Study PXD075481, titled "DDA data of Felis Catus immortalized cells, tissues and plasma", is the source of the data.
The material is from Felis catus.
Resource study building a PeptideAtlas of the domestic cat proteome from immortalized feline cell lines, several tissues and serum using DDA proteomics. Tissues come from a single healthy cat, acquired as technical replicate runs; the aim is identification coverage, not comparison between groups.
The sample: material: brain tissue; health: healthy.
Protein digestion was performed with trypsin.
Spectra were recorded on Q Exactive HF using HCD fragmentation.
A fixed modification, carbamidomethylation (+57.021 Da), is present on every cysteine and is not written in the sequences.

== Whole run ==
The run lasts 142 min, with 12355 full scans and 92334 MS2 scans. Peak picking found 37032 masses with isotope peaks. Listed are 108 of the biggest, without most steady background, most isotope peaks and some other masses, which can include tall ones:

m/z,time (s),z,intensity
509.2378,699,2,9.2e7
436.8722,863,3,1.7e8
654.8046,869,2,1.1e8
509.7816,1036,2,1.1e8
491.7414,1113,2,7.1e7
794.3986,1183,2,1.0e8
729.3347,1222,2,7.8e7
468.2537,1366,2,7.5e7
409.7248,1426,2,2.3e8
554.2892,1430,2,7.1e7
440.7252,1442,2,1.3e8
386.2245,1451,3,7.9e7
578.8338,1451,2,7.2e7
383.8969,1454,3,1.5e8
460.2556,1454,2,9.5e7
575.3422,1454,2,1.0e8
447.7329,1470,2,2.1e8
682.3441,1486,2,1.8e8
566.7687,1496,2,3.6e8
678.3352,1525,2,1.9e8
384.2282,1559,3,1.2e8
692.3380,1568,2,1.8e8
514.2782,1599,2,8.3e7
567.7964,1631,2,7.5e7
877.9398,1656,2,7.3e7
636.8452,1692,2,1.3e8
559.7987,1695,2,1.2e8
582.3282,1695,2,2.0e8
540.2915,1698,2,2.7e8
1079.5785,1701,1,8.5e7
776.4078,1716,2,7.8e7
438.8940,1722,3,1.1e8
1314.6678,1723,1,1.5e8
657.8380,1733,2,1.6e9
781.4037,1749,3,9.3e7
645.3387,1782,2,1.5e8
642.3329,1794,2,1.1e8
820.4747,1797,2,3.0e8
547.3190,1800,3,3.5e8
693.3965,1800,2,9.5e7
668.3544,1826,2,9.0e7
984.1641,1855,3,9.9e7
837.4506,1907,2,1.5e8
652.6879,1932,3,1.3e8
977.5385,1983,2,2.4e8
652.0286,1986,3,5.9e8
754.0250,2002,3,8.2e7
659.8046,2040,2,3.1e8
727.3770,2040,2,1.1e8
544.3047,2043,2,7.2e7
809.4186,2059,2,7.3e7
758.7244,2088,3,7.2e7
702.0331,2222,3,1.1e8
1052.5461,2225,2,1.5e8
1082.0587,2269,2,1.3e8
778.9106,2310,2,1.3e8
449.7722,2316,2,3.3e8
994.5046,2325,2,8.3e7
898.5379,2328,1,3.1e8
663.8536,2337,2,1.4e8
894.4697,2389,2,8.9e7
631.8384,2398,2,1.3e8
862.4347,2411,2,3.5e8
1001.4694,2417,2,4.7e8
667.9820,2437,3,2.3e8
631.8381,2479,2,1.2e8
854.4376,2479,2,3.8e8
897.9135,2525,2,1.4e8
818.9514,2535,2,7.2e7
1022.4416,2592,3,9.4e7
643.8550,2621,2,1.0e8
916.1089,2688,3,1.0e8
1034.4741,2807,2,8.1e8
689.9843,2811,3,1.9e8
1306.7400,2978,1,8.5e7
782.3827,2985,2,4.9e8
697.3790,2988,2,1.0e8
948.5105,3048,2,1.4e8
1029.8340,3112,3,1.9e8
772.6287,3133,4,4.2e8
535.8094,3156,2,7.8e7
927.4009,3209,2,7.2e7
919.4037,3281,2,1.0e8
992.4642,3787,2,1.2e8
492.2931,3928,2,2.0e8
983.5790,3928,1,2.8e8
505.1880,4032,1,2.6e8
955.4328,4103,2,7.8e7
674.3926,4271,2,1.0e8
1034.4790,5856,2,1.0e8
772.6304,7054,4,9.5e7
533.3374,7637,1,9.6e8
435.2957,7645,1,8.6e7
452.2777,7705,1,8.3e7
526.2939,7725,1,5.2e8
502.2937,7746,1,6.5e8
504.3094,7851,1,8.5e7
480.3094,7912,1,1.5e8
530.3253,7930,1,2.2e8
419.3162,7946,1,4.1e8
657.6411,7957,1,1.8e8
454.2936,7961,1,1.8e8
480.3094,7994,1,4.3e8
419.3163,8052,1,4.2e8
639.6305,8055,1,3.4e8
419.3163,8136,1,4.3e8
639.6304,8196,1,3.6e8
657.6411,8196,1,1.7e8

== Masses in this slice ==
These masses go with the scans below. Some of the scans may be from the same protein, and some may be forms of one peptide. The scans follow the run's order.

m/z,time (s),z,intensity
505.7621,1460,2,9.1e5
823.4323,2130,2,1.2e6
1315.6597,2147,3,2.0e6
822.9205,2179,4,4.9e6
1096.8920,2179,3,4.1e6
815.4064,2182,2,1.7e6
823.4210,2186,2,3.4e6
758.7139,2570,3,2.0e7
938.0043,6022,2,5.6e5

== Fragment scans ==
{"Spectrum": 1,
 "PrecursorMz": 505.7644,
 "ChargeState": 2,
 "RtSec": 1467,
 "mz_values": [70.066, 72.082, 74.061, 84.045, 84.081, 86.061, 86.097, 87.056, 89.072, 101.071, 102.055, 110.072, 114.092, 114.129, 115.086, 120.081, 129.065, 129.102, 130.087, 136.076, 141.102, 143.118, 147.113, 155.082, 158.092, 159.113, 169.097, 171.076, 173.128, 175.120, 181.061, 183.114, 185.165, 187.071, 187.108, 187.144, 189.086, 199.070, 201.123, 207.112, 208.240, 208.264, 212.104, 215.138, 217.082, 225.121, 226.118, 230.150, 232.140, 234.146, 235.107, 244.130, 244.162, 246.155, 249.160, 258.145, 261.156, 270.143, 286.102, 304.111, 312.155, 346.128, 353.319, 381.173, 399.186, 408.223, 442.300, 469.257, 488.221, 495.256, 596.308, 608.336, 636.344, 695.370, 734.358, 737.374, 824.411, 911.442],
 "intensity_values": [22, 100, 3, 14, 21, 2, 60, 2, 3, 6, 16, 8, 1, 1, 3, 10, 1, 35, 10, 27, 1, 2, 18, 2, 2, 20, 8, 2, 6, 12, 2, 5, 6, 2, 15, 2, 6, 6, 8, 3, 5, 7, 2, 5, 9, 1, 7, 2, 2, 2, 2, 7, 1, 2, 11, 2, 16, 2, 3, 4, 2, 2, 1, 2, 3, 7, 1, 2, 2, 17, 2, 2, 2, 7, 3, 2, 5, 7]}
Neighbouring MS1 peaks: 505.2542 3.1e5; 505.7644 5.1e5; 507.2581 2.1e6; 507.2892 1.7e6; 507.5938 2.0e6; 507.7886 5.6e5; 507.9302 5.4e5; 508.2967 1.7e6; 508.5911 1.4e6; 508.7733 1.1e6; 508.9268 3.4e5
Likeliest peptide: VSESISFNK [confident, 99%]
Source protein: AAA+ ATPase domain-containing protein (SPG7, A0ABI7VR25)
Fragment annotation: imm V 72.082 | imm L/I 86.097 | y1-18 129.102 | imm K-17 84.081 | a2 159.113 | y1 147.113 | y4 495.256 | y2 261.156 | imm E 102.055 | b2 187.108 | imm E-18 84.045 | y1-17 130.087 | imm F 120.081 | SE internal 217.082 | b2-18 169.097 | SI internal 201.123 | y3 408.223 | y8 911.442 | y6 695.370 | y2-17 244.130 | SI-28 internal 173.128 | SE-18 internal 199.070 | SE-28 internal 189.086 | SI-18 internal 183.114 | y7 824.411 | SES internal 304.111 | SF-28 internal 207.112 | SES-18 internal 286.102 | y5 608.336 | imm N 87.056 | SF internal 235.107

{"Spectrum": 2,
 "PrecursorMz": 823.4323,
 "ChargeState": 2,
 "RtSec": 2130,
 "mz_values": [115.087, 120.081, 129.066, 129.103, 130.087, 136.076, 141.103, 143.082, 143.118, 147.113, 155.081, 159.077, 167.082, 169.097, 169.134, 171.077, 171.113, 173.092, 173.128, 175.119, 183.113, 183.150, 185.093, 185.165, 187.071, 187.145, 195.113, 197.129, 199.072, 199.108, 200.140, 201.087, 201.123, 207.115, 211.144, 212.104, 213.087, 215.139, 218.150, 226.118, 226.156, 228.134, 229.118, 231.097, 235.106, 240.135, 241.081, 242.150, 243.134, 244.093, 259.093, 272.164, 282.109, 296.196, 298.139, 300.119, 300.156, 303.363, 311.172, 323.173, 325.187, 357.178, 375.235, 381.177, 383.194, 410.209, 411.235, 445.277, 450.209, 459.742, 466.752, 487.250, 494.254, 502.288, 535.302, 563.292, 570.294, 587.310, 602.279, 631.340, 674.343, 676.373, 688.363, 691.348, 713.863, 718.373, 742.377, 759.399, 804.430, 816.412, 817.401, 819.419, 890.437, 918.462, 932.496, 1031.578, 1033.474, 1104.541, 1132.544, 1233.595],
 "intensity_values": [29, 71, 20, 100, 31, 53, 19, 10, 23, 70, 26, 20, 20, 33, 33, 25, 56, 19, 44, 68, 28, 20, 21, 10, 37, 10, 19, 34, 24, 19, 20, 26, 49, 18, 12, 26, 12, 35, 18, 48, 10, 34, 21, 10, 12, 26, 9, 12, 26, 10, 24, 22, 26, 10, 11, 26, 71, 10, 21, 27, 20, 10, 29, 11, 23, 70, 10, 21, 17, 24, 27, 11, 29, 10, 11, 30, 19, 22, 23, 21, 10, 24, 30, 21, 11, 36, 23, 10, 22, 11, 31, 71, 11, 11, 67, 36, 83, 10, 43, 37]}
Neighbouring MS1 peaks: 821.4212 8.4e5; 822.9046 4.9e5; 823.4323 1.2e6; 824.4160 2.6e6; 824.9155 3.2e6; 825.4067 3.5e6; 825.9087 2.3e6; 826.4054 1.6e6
Likeliest peptide: LGELTVTDETPDSLR [confident, 99%]
Source protein: Tenascin XB (TNXB, A0ABI7YZP1)
Fragment annotation: y9 1033.474 | b3 300.156 | y1 175.119 | b2 171.113 | y10 1132.544 | y11 1233.595 | y7 817.401 | y6 688.363 | y3 375.235 | a2 143.118 | a3 272.164 | y5 587.310 | y5-17 570.294

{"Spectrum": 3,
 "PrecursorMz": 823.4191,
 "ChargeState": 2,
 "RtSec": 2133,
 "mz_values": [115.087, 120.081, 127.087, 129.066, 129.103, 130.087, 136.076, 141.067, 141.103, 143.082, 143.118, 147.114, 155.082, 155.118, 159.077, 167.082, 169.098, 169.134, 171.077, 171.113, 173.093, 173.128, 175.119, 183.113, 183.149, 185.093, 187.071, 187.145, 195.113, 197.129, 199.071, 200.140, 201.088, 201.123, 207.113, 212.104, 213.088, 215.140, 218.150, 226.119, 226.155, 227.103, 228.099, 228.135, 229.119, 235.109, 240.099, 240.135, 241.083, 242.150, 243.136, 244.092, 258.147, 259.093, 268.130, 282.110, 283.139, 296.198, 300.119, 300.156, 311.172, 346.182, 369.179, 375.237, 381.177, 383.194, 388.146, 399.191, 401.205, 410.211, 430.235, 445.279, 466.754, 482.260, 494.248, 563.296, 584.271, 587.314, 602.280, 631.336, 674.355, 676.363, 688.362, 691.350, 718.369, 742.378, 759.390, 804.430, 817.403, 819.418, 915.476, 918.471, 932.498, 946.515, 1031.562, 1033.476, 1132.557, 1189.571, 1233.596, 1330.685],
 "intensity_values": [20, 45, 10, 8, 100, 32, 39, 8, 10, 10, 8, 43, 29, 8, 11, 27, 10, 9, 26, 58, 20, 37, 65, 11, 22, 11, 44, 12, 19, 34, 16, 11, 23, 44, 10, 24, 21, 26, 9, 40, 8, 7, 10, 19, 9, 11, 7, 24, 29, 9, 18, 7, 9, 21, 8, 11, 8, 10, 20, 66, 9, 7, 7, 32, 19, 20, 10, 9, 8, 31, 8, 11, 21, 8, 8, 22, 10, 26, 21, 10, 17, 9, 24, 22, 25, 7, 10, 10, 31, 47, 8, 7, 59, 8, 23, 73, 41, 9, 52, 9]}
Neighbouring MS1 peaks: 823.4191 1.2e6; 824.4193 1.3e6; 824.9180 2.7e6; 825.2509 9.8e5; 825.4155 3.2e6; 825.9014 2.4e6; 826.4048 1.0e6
Same precursor as scan 2 and at about the same time. The peaks in common include that scan's y1, y3, y5, y6, y7, y9, y10 and y11.
Likeliest peptide: LGELTVTDETPDSLR [confident, 99%]
Source protein: Tenascin XB (TNXB, A0ABI7YZP1)
Fragment annotation: y9 1033.476 | b3 300.156 | y1 175.119 | b2 171.113 | y11 1233.596 | y10 1132.557 | y3 375.237 | y7 817.403 | y5 587.314 | y6 688.362 | PDS internal 300.119 | PDS-18 internal 282.110 | a2 143.118 | GELT internal 401.205

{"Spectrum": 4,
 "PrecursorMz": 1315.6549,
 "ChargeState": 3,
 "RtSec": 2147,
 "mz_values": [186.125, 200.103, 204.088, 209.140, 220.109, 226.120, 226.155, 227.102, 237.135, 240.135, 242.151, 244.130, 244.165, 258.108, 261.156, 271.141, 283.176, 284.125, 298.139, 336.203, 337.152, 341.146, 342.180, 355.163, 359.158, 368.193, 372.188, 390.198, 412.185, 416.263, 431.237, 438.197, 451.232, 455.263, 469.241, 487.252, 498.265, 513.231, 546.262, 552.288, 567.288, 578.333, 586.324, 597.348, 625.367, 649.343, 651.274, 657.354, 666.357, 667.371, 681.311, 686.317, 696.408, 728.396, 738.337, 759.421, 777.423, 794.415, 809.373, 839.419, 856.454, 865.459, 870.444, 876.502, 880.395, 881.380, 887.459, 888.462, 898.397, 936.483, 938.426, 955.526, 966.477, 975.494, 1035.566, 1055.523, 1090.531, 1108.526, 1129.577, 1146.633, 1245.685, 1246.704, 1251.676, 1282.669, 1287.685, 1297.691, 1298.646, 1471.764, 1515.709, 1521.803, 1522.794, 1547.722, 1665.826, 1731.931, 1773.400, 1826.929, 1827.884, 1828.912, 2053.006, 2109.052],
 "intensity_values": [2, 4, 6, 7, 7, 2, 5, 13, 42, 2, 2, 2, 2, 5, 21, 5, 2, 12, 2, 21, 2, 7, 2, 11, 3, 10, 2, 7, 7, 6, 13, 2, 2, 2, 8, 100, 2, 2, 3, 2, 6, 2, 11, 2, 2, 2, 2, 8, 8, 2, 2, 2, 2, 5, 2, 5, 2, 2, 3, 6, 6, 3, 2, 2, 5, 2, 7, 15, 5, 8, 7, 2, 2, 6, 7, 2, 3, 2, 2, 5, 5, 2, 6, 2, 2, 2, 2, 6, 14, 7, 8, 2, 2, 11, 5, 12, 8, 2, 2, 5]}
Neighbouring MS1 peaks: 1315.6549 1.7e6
Likeliest peptide: VHVSEEGAEPEAM[Oxidation]LQVLGPKPTLPAGAEDTAKEDAANR selected as M+1 [likely, 75%]; VHVSEEGAEPEAM[Oxidation]LEVLGPKPALPAGTEDTAKEDAANR [unlikely, 15%]
Fragment annotation, assuming the first: b2 237.135 | b3 336.203 | y15 1515.709 | y4 431.237 | GAEP internal 355.163 | b9 938.426 | a2 209.140 | y9 975.494 | y21 2109.052 | EGA internal 258.108 | AGA internal 200.103 | y5 546.262 | y10 1090.531 | b8 809.373 | b7 738.337 | PAG internal 226.120 | b5 552.288 | PEAM[Oxidation]LQ internal 686.317 | AEP internal 298.139 | GPK internal 283.176 | b18-64 1828.912 | b6 681.311

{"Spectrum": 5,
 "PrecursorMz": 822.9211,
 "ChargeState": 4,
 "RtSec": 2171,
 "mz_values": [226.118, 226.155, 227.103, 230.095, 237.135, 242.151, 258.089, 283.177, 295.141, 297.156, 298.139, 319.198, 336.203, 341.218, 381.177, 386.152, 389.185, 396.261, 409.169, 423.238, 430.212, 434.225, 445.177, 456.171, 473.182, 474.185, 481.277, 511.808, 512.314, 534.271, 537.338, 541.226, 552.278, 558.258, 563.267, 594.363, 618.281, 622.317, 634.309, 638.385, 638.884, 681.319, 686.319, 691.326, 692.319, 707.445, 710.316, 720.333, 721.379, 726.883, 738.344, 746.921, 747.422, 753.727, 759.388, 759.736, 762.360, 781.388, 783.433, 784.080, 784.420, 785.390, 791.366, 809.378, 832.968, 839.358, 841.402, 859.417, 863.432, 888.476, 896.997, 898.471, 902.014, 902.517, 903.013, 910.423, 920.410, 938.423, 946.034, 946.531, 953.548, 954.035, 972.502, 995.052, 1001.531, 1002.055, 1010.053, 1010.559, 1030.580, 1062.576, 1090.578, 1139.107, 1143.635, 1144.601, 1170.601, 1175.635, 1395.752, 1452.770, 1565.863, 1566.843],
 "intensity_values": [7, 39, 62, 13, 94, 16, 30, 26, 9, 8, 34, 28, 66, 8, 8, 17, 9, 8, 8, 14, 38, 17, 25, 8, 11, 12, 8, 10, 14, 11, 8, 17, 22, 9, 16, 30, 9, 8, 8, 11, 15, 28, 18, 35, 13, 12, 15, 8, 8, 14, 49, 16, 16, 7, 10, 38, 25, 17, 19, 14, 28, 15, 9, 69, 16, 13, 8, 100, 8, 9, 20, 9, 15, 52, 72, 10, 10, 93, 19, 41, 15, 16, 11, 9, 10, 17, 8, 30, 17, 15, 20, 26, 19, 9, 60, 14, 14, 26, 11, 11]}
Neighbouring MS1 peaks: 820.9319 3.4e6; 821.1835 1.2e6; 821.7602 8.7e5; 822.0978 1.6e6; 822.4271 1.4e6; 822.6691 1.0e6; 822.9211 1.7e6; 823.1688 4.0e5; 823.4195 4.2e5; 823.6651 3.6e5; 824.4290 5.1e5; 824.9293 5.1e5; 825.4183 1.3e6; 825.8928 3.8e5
Likeliest peptide: VHVSEEGAEPEAM[Oxidation]LQVLGPKPTLPAGAEDTAK selected as M+1 [probable, 90%]
Fragment annotation: y9 859.417 | b2 237.135 | b9 938.423 | b8 809.378 | b3 336.203 | EP internal 227.103 | y12 1170.601 | b7 738.344 | PK internal 226.155 | y9(2+) 430.212 | y7 691.326 | AEP internal 298.139 | b6 681.319 | y3 319.198 | y23(3+) M+1 784.420 | GPK internal 283.177 | y15 1452.770 | y8 762.360 | PEAM[Oxidation] internal 445.177 | b5 552.278 | y18(2+) 896.997 | y16(2+) 783.433 | PEAM[Oxidation]LQ internal 686.319 | y4 434.225 | PAGAED internal 541.226 | y21-64(2+) 1030.580 | a8 781.388 | y17(2+) 832.968 | LQ internal 242.151 | y5 563.267 | y19(2+) 953.548 | y21(2+) 1062.576 | y23(2+) 1175.635 | y14 1395.752 | b4 423.238 | y15(2+) 726.883 | y23(3+) 784.080 | b5-18 534.271 | y10 972.502 | y16 1565.863 | b9-18 920.410 | a9 910.423 | PEAM[Oxidation]L internal 558.258 | b12(2+) 618.281 | M[Oxidation]LQ internal 389.185 | b8-18 791.366 | y18-17(2+) 888.476 | LQV internal 341.218 | y6 634.309 | b7-18 720.333 | y9-18 841.402 | PAGA internal 297.156 | PKPTL internal 537.338 | LGPK internal 396.261 | PAG internal 226.118

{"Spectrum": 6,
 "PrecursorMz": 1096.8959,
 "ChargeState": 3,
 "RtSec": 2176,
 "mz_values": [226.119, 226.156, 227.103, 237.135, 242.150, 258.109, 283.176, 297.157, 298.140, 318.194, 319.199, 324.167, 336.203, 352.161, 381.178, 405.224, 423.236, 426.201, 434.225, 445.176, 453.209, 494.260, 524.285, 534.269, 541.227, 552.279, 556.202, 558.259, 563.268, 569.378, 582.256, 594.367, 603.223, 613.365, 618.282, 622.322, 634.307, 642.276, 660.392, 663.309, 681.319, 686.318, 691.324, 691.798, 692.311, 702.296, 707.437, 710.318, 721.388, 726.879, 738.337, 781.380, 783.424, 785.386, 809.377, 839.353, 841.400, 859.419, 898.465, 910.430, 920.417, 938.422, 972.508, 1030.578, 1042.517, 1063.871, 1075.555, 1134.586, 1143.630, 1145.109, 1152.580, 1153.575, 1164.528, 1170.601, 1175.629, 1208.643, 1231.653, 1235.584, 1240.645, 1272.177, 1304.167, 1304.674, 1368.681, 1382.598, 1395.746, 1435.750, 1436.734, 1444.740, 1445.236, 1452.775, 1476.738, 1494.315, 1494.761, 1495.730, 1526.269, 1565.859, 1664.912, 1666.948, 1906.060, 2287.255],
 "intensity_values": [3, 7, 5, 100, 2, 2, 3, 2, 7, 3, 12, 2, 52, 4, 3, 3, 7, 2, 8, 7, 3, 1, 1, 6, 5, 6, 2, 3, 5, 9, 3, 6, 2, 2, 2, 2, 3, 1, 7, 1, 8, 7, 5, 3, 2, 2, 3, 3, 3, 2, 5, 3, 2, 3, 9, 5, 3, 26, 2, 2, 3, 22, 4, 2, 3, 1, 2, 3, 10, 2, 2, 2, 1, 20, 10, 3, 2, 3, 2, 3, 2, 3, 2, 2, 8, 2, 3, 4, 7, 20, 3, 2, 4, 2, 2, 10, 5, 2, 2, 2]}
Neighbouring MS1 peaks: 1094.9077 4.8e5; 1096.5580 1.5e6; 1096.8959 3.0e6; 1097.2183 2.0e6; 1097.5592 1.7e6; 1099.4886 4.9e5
Likeliest peptide: VHVSEEGAEPEAM[Oxidation]LQVLGPKPTLPAGAEDTAK selected as M+1 [probable, 90%]
Fragment annotation: b2 237.135 | b3 336.203 | y9 859.419 | b9 938.422 | y12 1170.601 | y15 1452.775 | y3 319.199 | y23(2+) 1175.629 | y16 1565.859 | b8 809.377 | y4 434.225 | y14 1395.746 | b6 681.319 | PK internal 226.156 | y29-64(2+) M+1 1445.236 | AEP internal 298.140 | b4 423.236 | PEAM[Oxidation] internal 445.176 | PEAM[Oxidation]LQ internal 686.318 | b5-18 534.269 | b5 552.279 | EP internal 227.103 | b7 738.337 | y17 1664.912 | PAGAED internal 541.227 | y7 691.324 | y5 563.268 | y10 972.508 | y29-64(2+) 1444.740 | GPK internal 283.176 | y26-64(2+) 1272.177 | y26(2+) M+1 1304.674 | y9-18 841.400 | PEAM[Oxidation]L internal 558.259 | b13(2+) 691.798 | y29(2+) 1476.738 | b4-18 405.224 | b3-18 318.194 | b9-18 920.417 | PAG internal 226.119 | a8 781.380 | y6 634.307 | HVSE internal 453.209 | y12-17 1153.575 | y30(2+) 1526.269 | b12(2+) 618.282 | y16(2+) 783.424 | PAGA internal 297.157 | LQ internal 242.150 | HVS internal 324.167 | a9 910.430 | PAGAE internal 426.201 | y15-17 1435.750 | EGA internal 258.109 | y19 1906.060 | b13 1382.598 | y12-18 1152.580 | y27(2+) 1368.681 | y26(2+) 1304.167 | y15(2+) 726.879 | a5 524.285 | b6-18 663.309 | b11 1164.528

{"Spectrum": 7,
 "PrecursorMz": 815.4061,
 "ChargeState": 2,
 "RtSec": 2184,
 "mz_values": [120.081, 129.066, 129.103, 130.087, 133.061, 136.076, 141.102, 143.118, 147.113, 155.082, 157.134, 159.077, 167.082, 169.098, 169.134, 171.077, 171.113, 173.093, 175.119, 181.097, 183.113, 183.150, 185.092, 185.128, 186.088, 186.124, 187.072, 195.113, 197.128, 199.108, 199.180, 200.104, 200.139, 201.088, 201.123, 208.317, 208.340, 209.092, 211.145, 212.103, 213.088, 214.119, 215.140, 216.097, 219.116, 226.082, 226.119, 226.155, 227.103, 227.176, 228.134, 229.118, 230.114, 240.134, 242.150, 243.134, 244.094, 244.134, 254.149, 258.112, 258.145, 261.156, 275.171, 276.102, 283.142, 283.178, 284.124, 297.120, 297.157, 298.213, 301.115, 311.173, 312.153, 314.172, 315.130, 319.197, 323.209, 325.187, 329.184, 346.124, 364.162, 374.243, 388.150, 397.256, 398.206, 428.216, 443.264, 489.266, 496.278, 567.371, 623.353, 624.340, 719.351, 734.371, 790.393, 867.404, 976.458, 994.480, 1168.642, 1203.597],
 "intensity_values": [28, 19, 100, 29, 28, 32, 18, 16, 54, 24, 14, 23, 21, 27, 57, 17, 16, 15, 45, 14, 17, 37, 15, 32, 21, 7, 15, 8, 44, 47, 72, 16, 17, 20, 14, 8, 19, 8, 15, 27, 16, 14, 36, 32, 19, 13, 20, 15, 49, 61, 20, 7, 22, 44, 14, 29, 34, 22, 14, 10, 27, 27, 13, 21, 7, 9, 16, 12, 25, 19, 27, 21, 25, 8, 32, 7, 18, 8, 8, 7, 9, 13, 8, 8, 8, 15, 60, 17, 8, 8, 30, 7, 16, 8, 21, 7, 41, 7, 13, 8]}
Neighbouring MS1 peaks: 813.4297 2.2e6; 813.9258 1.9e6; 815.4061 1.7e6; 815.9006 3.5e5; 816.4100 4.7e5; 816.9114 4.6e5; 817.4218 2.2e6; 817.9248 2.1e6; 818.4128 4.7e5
Likeliest peptide: ILAENLGEATEDLNK [probable, 90%]
Source protein: Vacuolar protein sorting 13 homolog C (VPS13C, A0ABI7ZRU8)
Fragment annotation: y1-18 129.103 | a2 199.180 | b2 227.176 | y1 147.113 | y9 976.458 | y1-17 130.087 | y2 261.156 | y7 790.393 | b3 298.213 | y4 489.266 | y6 719.351 | y3 374.243 | y11 1203.597

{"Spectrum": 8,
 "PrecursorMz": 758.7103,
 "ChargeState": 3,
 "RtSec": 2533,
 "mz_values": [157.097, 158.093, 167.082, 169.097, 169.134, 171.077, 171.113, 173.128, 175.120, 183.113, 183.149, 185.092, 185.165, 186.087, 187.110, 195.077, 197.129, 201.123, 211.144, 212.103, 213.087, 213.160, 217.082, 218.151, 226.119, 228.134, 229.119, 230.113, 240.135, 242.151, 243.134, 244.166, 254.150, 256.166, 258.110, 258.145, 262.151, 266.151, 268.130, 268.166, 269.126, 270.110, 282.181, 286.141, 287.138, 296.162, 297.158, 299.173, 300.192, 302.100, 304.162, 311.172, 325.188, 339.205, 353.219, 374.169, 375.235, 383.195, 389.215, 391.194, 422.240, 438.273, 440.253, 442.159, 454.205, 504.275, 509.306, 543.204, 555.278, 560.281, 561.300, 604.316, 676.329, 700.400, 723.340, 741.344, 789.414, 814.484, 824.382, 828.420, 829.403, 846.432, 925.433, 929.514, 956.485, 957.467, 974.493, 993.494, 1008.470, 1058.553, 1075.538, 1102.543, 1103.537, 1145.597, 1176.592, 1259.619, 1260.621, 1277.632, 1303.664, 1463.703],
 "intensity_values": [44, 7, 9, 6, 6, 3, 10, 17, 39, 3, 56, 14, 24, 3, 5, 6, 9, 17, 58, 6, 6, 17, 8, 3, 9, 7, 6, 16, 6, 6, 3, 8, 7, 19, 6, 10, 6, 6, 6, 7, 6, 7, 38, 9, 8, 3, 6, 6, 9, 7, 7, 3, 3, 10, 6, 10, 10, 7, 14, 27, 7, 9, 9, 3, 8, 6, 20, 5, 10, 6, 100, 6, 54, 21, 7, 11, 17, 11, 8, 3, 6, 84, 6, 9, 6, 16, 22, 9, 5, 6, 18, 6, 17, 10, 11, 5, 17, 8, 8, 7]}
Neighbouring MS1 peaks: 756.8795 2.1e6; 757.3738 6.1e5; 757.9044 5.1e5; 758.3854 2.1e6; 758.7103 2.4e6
Likeliest peptide: unknown

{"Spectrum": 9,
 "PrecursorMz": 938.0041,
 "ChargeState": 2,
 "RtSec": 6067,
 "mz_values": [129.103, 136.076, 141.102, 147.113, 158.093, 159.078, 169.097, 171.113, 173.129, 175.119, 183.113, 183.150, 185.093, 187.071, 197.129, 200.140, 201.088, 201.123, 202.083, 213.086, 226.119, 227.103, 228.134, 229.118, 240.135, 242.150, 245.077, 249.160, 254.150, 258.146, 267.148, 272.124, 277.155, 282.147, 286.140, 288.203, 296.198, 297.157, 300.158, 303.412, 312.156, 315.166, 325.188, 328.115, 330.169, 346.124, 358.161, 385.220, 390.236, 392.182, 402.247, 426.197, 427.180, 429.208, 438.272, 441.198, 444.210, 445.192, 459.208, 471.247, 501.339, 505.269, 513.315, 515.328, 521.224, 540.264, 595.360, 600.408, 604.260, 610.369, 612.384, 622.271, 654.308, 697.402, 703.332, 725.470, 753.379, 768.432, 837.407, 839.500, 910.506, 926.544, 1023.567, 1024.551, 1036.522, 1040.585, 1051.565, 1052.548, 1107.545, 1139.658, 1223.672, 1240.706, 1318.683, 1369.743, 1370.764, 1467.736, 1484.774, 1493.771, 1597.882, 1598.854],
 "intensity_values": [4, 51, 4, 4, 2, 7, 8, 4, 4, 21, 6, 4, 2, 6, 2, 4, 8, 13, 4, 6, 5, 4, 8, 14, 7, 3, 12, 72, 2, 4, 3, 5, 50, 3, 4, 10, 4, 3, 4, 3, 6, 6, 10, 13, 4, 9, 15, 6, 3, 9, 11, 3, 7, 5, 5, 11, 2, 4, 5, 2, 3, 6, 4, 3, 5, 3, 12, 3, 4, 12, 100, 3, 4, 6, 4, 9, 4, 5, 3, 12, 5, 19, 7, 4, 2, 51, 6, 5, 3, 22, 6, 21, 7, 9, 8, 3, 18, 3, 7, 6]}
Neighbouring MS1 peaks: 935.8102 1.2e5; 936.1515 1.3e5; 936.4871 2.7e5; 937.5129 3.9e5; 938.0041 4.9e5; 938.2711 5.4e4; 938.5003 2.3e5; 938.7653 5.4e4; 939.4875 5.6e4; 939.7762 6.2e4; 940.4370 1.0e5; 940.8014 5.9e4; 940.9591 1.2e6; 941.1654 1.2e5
Likeliest peptide: LYIDETVNSNIPINLR selected as M+1 [probable, 90%]
Source protein: Fibrinogen beta chain (FGB, A0ABI7Z0Z5)
Fragment annotation: y5 612.384 | a2 249.160 | y9 1040.585 | imm Y 136.076 | b2 277.155 | y10 1139.658 | y11 1240.706 | y1 175.119 | y8 926.544 | y13 1484.774 | IDE internal 358.161 | ID internal 229.118 | TV internal 201.123 | DET-18 internal 328.115 | y5-17 595.360 | DE internal 245.077 | y7 839.500 | y3 402.247 | y2 288.203 | NIP internal 325.188 | YID internal 392.182 | y12 1369.743 | y6 725.470 | DET internal 346.124 | NI internal 228.134 | y9-17 1023.567 | b4 505.269 | TVN internal 315.166 | ETV-18 internal 312.156 | y3-17 385.220 | TV-18 internal 183.113 | y11-17 1223.672 | YIDE internal 521.224 | IDET internal 459.208 | NIPI internal 438.272 | NSNI internal 429.208 | DETV internal 445.192 | TV-28 internal 173.129 | NI-28 internal 200.140 | ETV internal 330.169 | NS internal 202.083 | TVN-18 internal 297.157 | y13-17 1467.736 | y4 515.328 | b3 390.236 | y1-17 158.093 | ETVN internal 444.210

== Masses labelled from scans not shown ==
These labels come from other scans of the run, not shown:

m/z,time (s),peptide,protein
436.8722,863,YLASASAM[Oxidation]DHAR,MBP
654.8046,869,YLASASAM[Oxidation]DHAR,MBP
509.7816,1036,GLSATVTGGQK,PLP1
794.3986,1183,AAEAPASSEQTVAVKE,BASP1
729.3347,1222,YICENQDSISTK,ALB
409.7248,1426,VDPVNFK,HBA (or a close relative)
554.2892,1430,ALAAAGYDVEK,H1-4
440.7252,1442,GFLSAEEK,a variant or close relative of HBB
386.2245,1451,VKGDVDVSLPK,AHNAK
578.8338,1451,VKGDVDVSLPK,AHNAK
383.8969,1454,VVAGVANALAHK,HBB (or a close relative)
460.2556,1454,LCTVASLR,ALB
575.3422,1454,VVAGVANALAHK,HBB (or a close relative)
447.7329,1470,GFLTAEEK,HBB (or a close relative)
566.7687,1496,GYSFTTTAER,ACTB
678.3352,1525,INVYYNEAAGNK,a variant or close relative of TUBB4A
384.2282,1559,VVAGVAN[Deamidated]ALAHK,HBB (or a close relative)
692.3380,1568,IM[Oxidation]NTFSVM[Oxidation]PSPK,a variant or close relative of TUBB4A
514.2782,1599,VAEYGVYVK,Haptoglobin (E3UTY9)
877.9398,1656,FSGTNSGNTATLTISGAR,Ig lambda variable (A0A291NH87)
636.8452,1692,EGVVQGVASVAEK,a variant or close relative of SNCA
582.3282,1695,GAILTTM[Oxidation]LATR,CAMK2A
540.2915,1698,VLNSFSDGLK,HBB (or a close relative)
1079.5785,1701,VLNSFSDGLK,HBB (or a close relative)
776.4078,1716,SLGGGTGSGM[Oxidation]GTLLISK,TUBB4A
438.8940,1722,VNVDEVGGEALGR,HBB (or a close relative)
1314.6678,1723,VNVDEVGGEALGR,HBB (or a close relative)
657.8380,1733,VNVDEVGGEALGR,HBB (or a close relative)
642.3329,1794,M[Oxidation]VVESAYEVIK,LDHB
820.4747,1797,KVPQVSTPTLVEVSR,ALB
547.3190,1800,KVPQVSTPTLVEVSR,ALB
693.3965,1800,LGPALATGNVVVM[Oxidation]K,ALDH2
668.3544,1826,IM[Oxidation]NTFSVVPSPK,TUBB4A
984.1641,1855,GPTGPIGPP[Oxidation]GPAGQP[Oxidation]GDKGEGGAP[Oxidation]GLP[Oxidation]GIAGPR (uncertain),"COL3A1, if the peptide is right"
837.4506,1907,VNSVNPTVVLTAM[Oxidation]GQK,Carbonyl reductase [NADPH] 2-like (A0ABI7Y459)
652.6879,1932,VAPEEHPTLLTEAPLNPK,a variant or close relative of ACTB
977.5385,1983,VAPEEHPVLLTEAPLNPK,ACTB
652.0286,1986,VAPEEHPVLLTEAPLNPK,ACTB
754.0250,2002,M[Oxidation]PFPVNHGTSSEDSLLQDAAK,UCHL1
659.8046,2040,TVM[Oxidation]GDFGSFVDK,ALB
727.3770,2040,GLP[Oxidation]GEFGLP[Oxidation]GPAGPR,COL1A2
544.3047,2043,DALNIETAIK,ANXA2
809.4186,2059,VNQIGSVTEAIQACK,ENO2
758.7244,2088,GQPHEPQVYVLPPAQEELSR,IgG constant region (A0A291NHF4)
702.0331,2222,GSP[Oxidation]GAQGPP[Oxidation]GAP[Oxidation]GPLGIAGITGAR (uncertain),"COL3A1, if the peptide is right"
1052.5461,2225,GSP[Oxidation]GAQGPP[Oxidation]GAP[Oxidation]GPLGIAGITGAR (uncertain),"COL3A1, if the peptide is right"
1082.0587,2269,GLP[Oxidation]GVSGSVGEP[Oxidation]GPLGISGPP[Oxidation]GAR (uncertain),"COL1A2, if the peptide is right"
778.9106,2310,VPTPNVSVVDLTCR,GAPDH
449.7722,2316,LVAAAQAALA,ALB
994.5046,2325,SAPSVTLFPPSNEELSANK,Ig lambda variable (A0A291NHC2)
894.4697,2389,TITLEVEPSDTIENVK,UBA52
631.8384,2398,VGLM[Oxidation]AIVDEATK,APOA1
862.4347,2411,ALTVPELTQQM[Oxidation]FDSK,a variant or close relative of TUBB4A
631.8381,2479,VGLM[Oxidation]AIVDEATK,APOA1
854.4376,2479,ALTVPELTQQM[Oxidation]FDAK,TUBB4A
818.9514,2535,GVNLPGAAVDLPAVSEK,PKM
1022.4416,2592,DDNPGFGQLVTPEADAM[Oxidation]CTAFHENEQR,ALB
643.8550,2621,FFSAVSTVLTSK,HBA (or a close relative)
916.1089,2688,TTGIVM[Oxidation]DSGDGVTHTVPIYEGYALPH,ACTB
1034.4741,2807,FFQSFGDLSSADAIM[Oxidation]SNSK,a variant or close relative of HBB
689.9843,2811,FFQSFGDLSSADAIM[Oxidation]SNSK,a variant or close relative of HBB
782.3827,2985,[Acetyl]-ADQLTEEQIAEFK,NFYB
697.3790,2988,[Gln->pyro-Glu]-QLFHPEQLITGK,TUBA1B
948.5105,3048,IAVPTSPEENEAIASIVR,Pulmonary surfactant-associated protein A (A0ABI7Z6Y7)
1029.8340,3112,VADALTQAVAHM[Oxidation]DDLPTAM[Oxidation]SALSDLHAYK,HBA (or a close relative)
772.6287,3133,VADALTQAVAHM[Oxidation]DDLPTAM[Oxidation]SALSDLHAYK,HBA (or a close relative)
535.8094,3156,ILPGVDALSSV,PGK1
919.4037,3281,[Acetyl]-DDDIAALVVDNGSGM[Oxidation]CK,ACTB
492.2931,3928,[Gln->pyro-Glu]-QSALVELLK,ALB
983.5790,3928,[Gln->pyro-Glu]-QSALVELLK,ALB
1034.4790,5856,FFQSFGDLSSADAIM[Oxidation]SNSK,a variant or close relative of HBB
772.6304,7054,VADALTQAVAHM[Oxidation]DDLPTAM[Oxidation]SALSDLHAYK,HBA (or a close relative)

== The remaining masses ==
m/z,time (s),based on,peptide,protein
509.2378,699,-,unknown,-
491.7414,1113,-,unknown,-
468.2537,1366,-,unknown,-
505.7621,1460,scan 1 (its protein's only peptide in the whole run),VSESISFNK,SPG7 (rests on one peptide)
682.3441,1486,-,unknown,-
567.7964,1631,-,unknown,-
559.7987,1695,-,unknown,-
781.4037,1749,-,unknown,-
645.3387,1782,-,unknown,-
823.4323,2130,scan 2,LGELTVTDETPDSLR,TNXB
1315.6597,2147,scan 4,VHVSEEGAEPEAM[Oxidation]LQVLGPKPTLPAGAEDTAKEDAANR selected as M+1 (uncertain),-
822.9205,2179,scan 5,VHVSEEGAEPEAM[Oxidation]LQVLGPKPTLPAGAEDTAK selected as M+1,-
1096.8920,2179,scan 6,VHVSEEGAEPEAM[Oxidation]LQVLGPKPTLPAGAEDTAK selected as M+1,-
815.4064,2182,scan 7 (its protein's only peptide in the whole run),ILAENLGEATEDLNK,VPS13C (rests on one peptide)
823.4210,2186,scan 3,LGELTVTDETPDSLR,TNXB
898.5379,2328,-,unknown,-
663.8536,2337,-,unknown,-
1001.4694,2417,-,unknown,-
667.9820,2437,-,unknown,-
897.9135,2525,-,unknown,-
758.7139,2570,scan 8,unknown,-
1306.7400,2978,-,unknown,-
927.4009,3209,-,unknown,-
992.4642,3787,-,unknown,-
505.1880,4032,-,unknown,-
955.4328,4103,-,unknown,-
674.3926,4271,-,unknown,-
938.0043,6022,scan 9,LYIDETVNSNIPINLR selected as M+1,FGB
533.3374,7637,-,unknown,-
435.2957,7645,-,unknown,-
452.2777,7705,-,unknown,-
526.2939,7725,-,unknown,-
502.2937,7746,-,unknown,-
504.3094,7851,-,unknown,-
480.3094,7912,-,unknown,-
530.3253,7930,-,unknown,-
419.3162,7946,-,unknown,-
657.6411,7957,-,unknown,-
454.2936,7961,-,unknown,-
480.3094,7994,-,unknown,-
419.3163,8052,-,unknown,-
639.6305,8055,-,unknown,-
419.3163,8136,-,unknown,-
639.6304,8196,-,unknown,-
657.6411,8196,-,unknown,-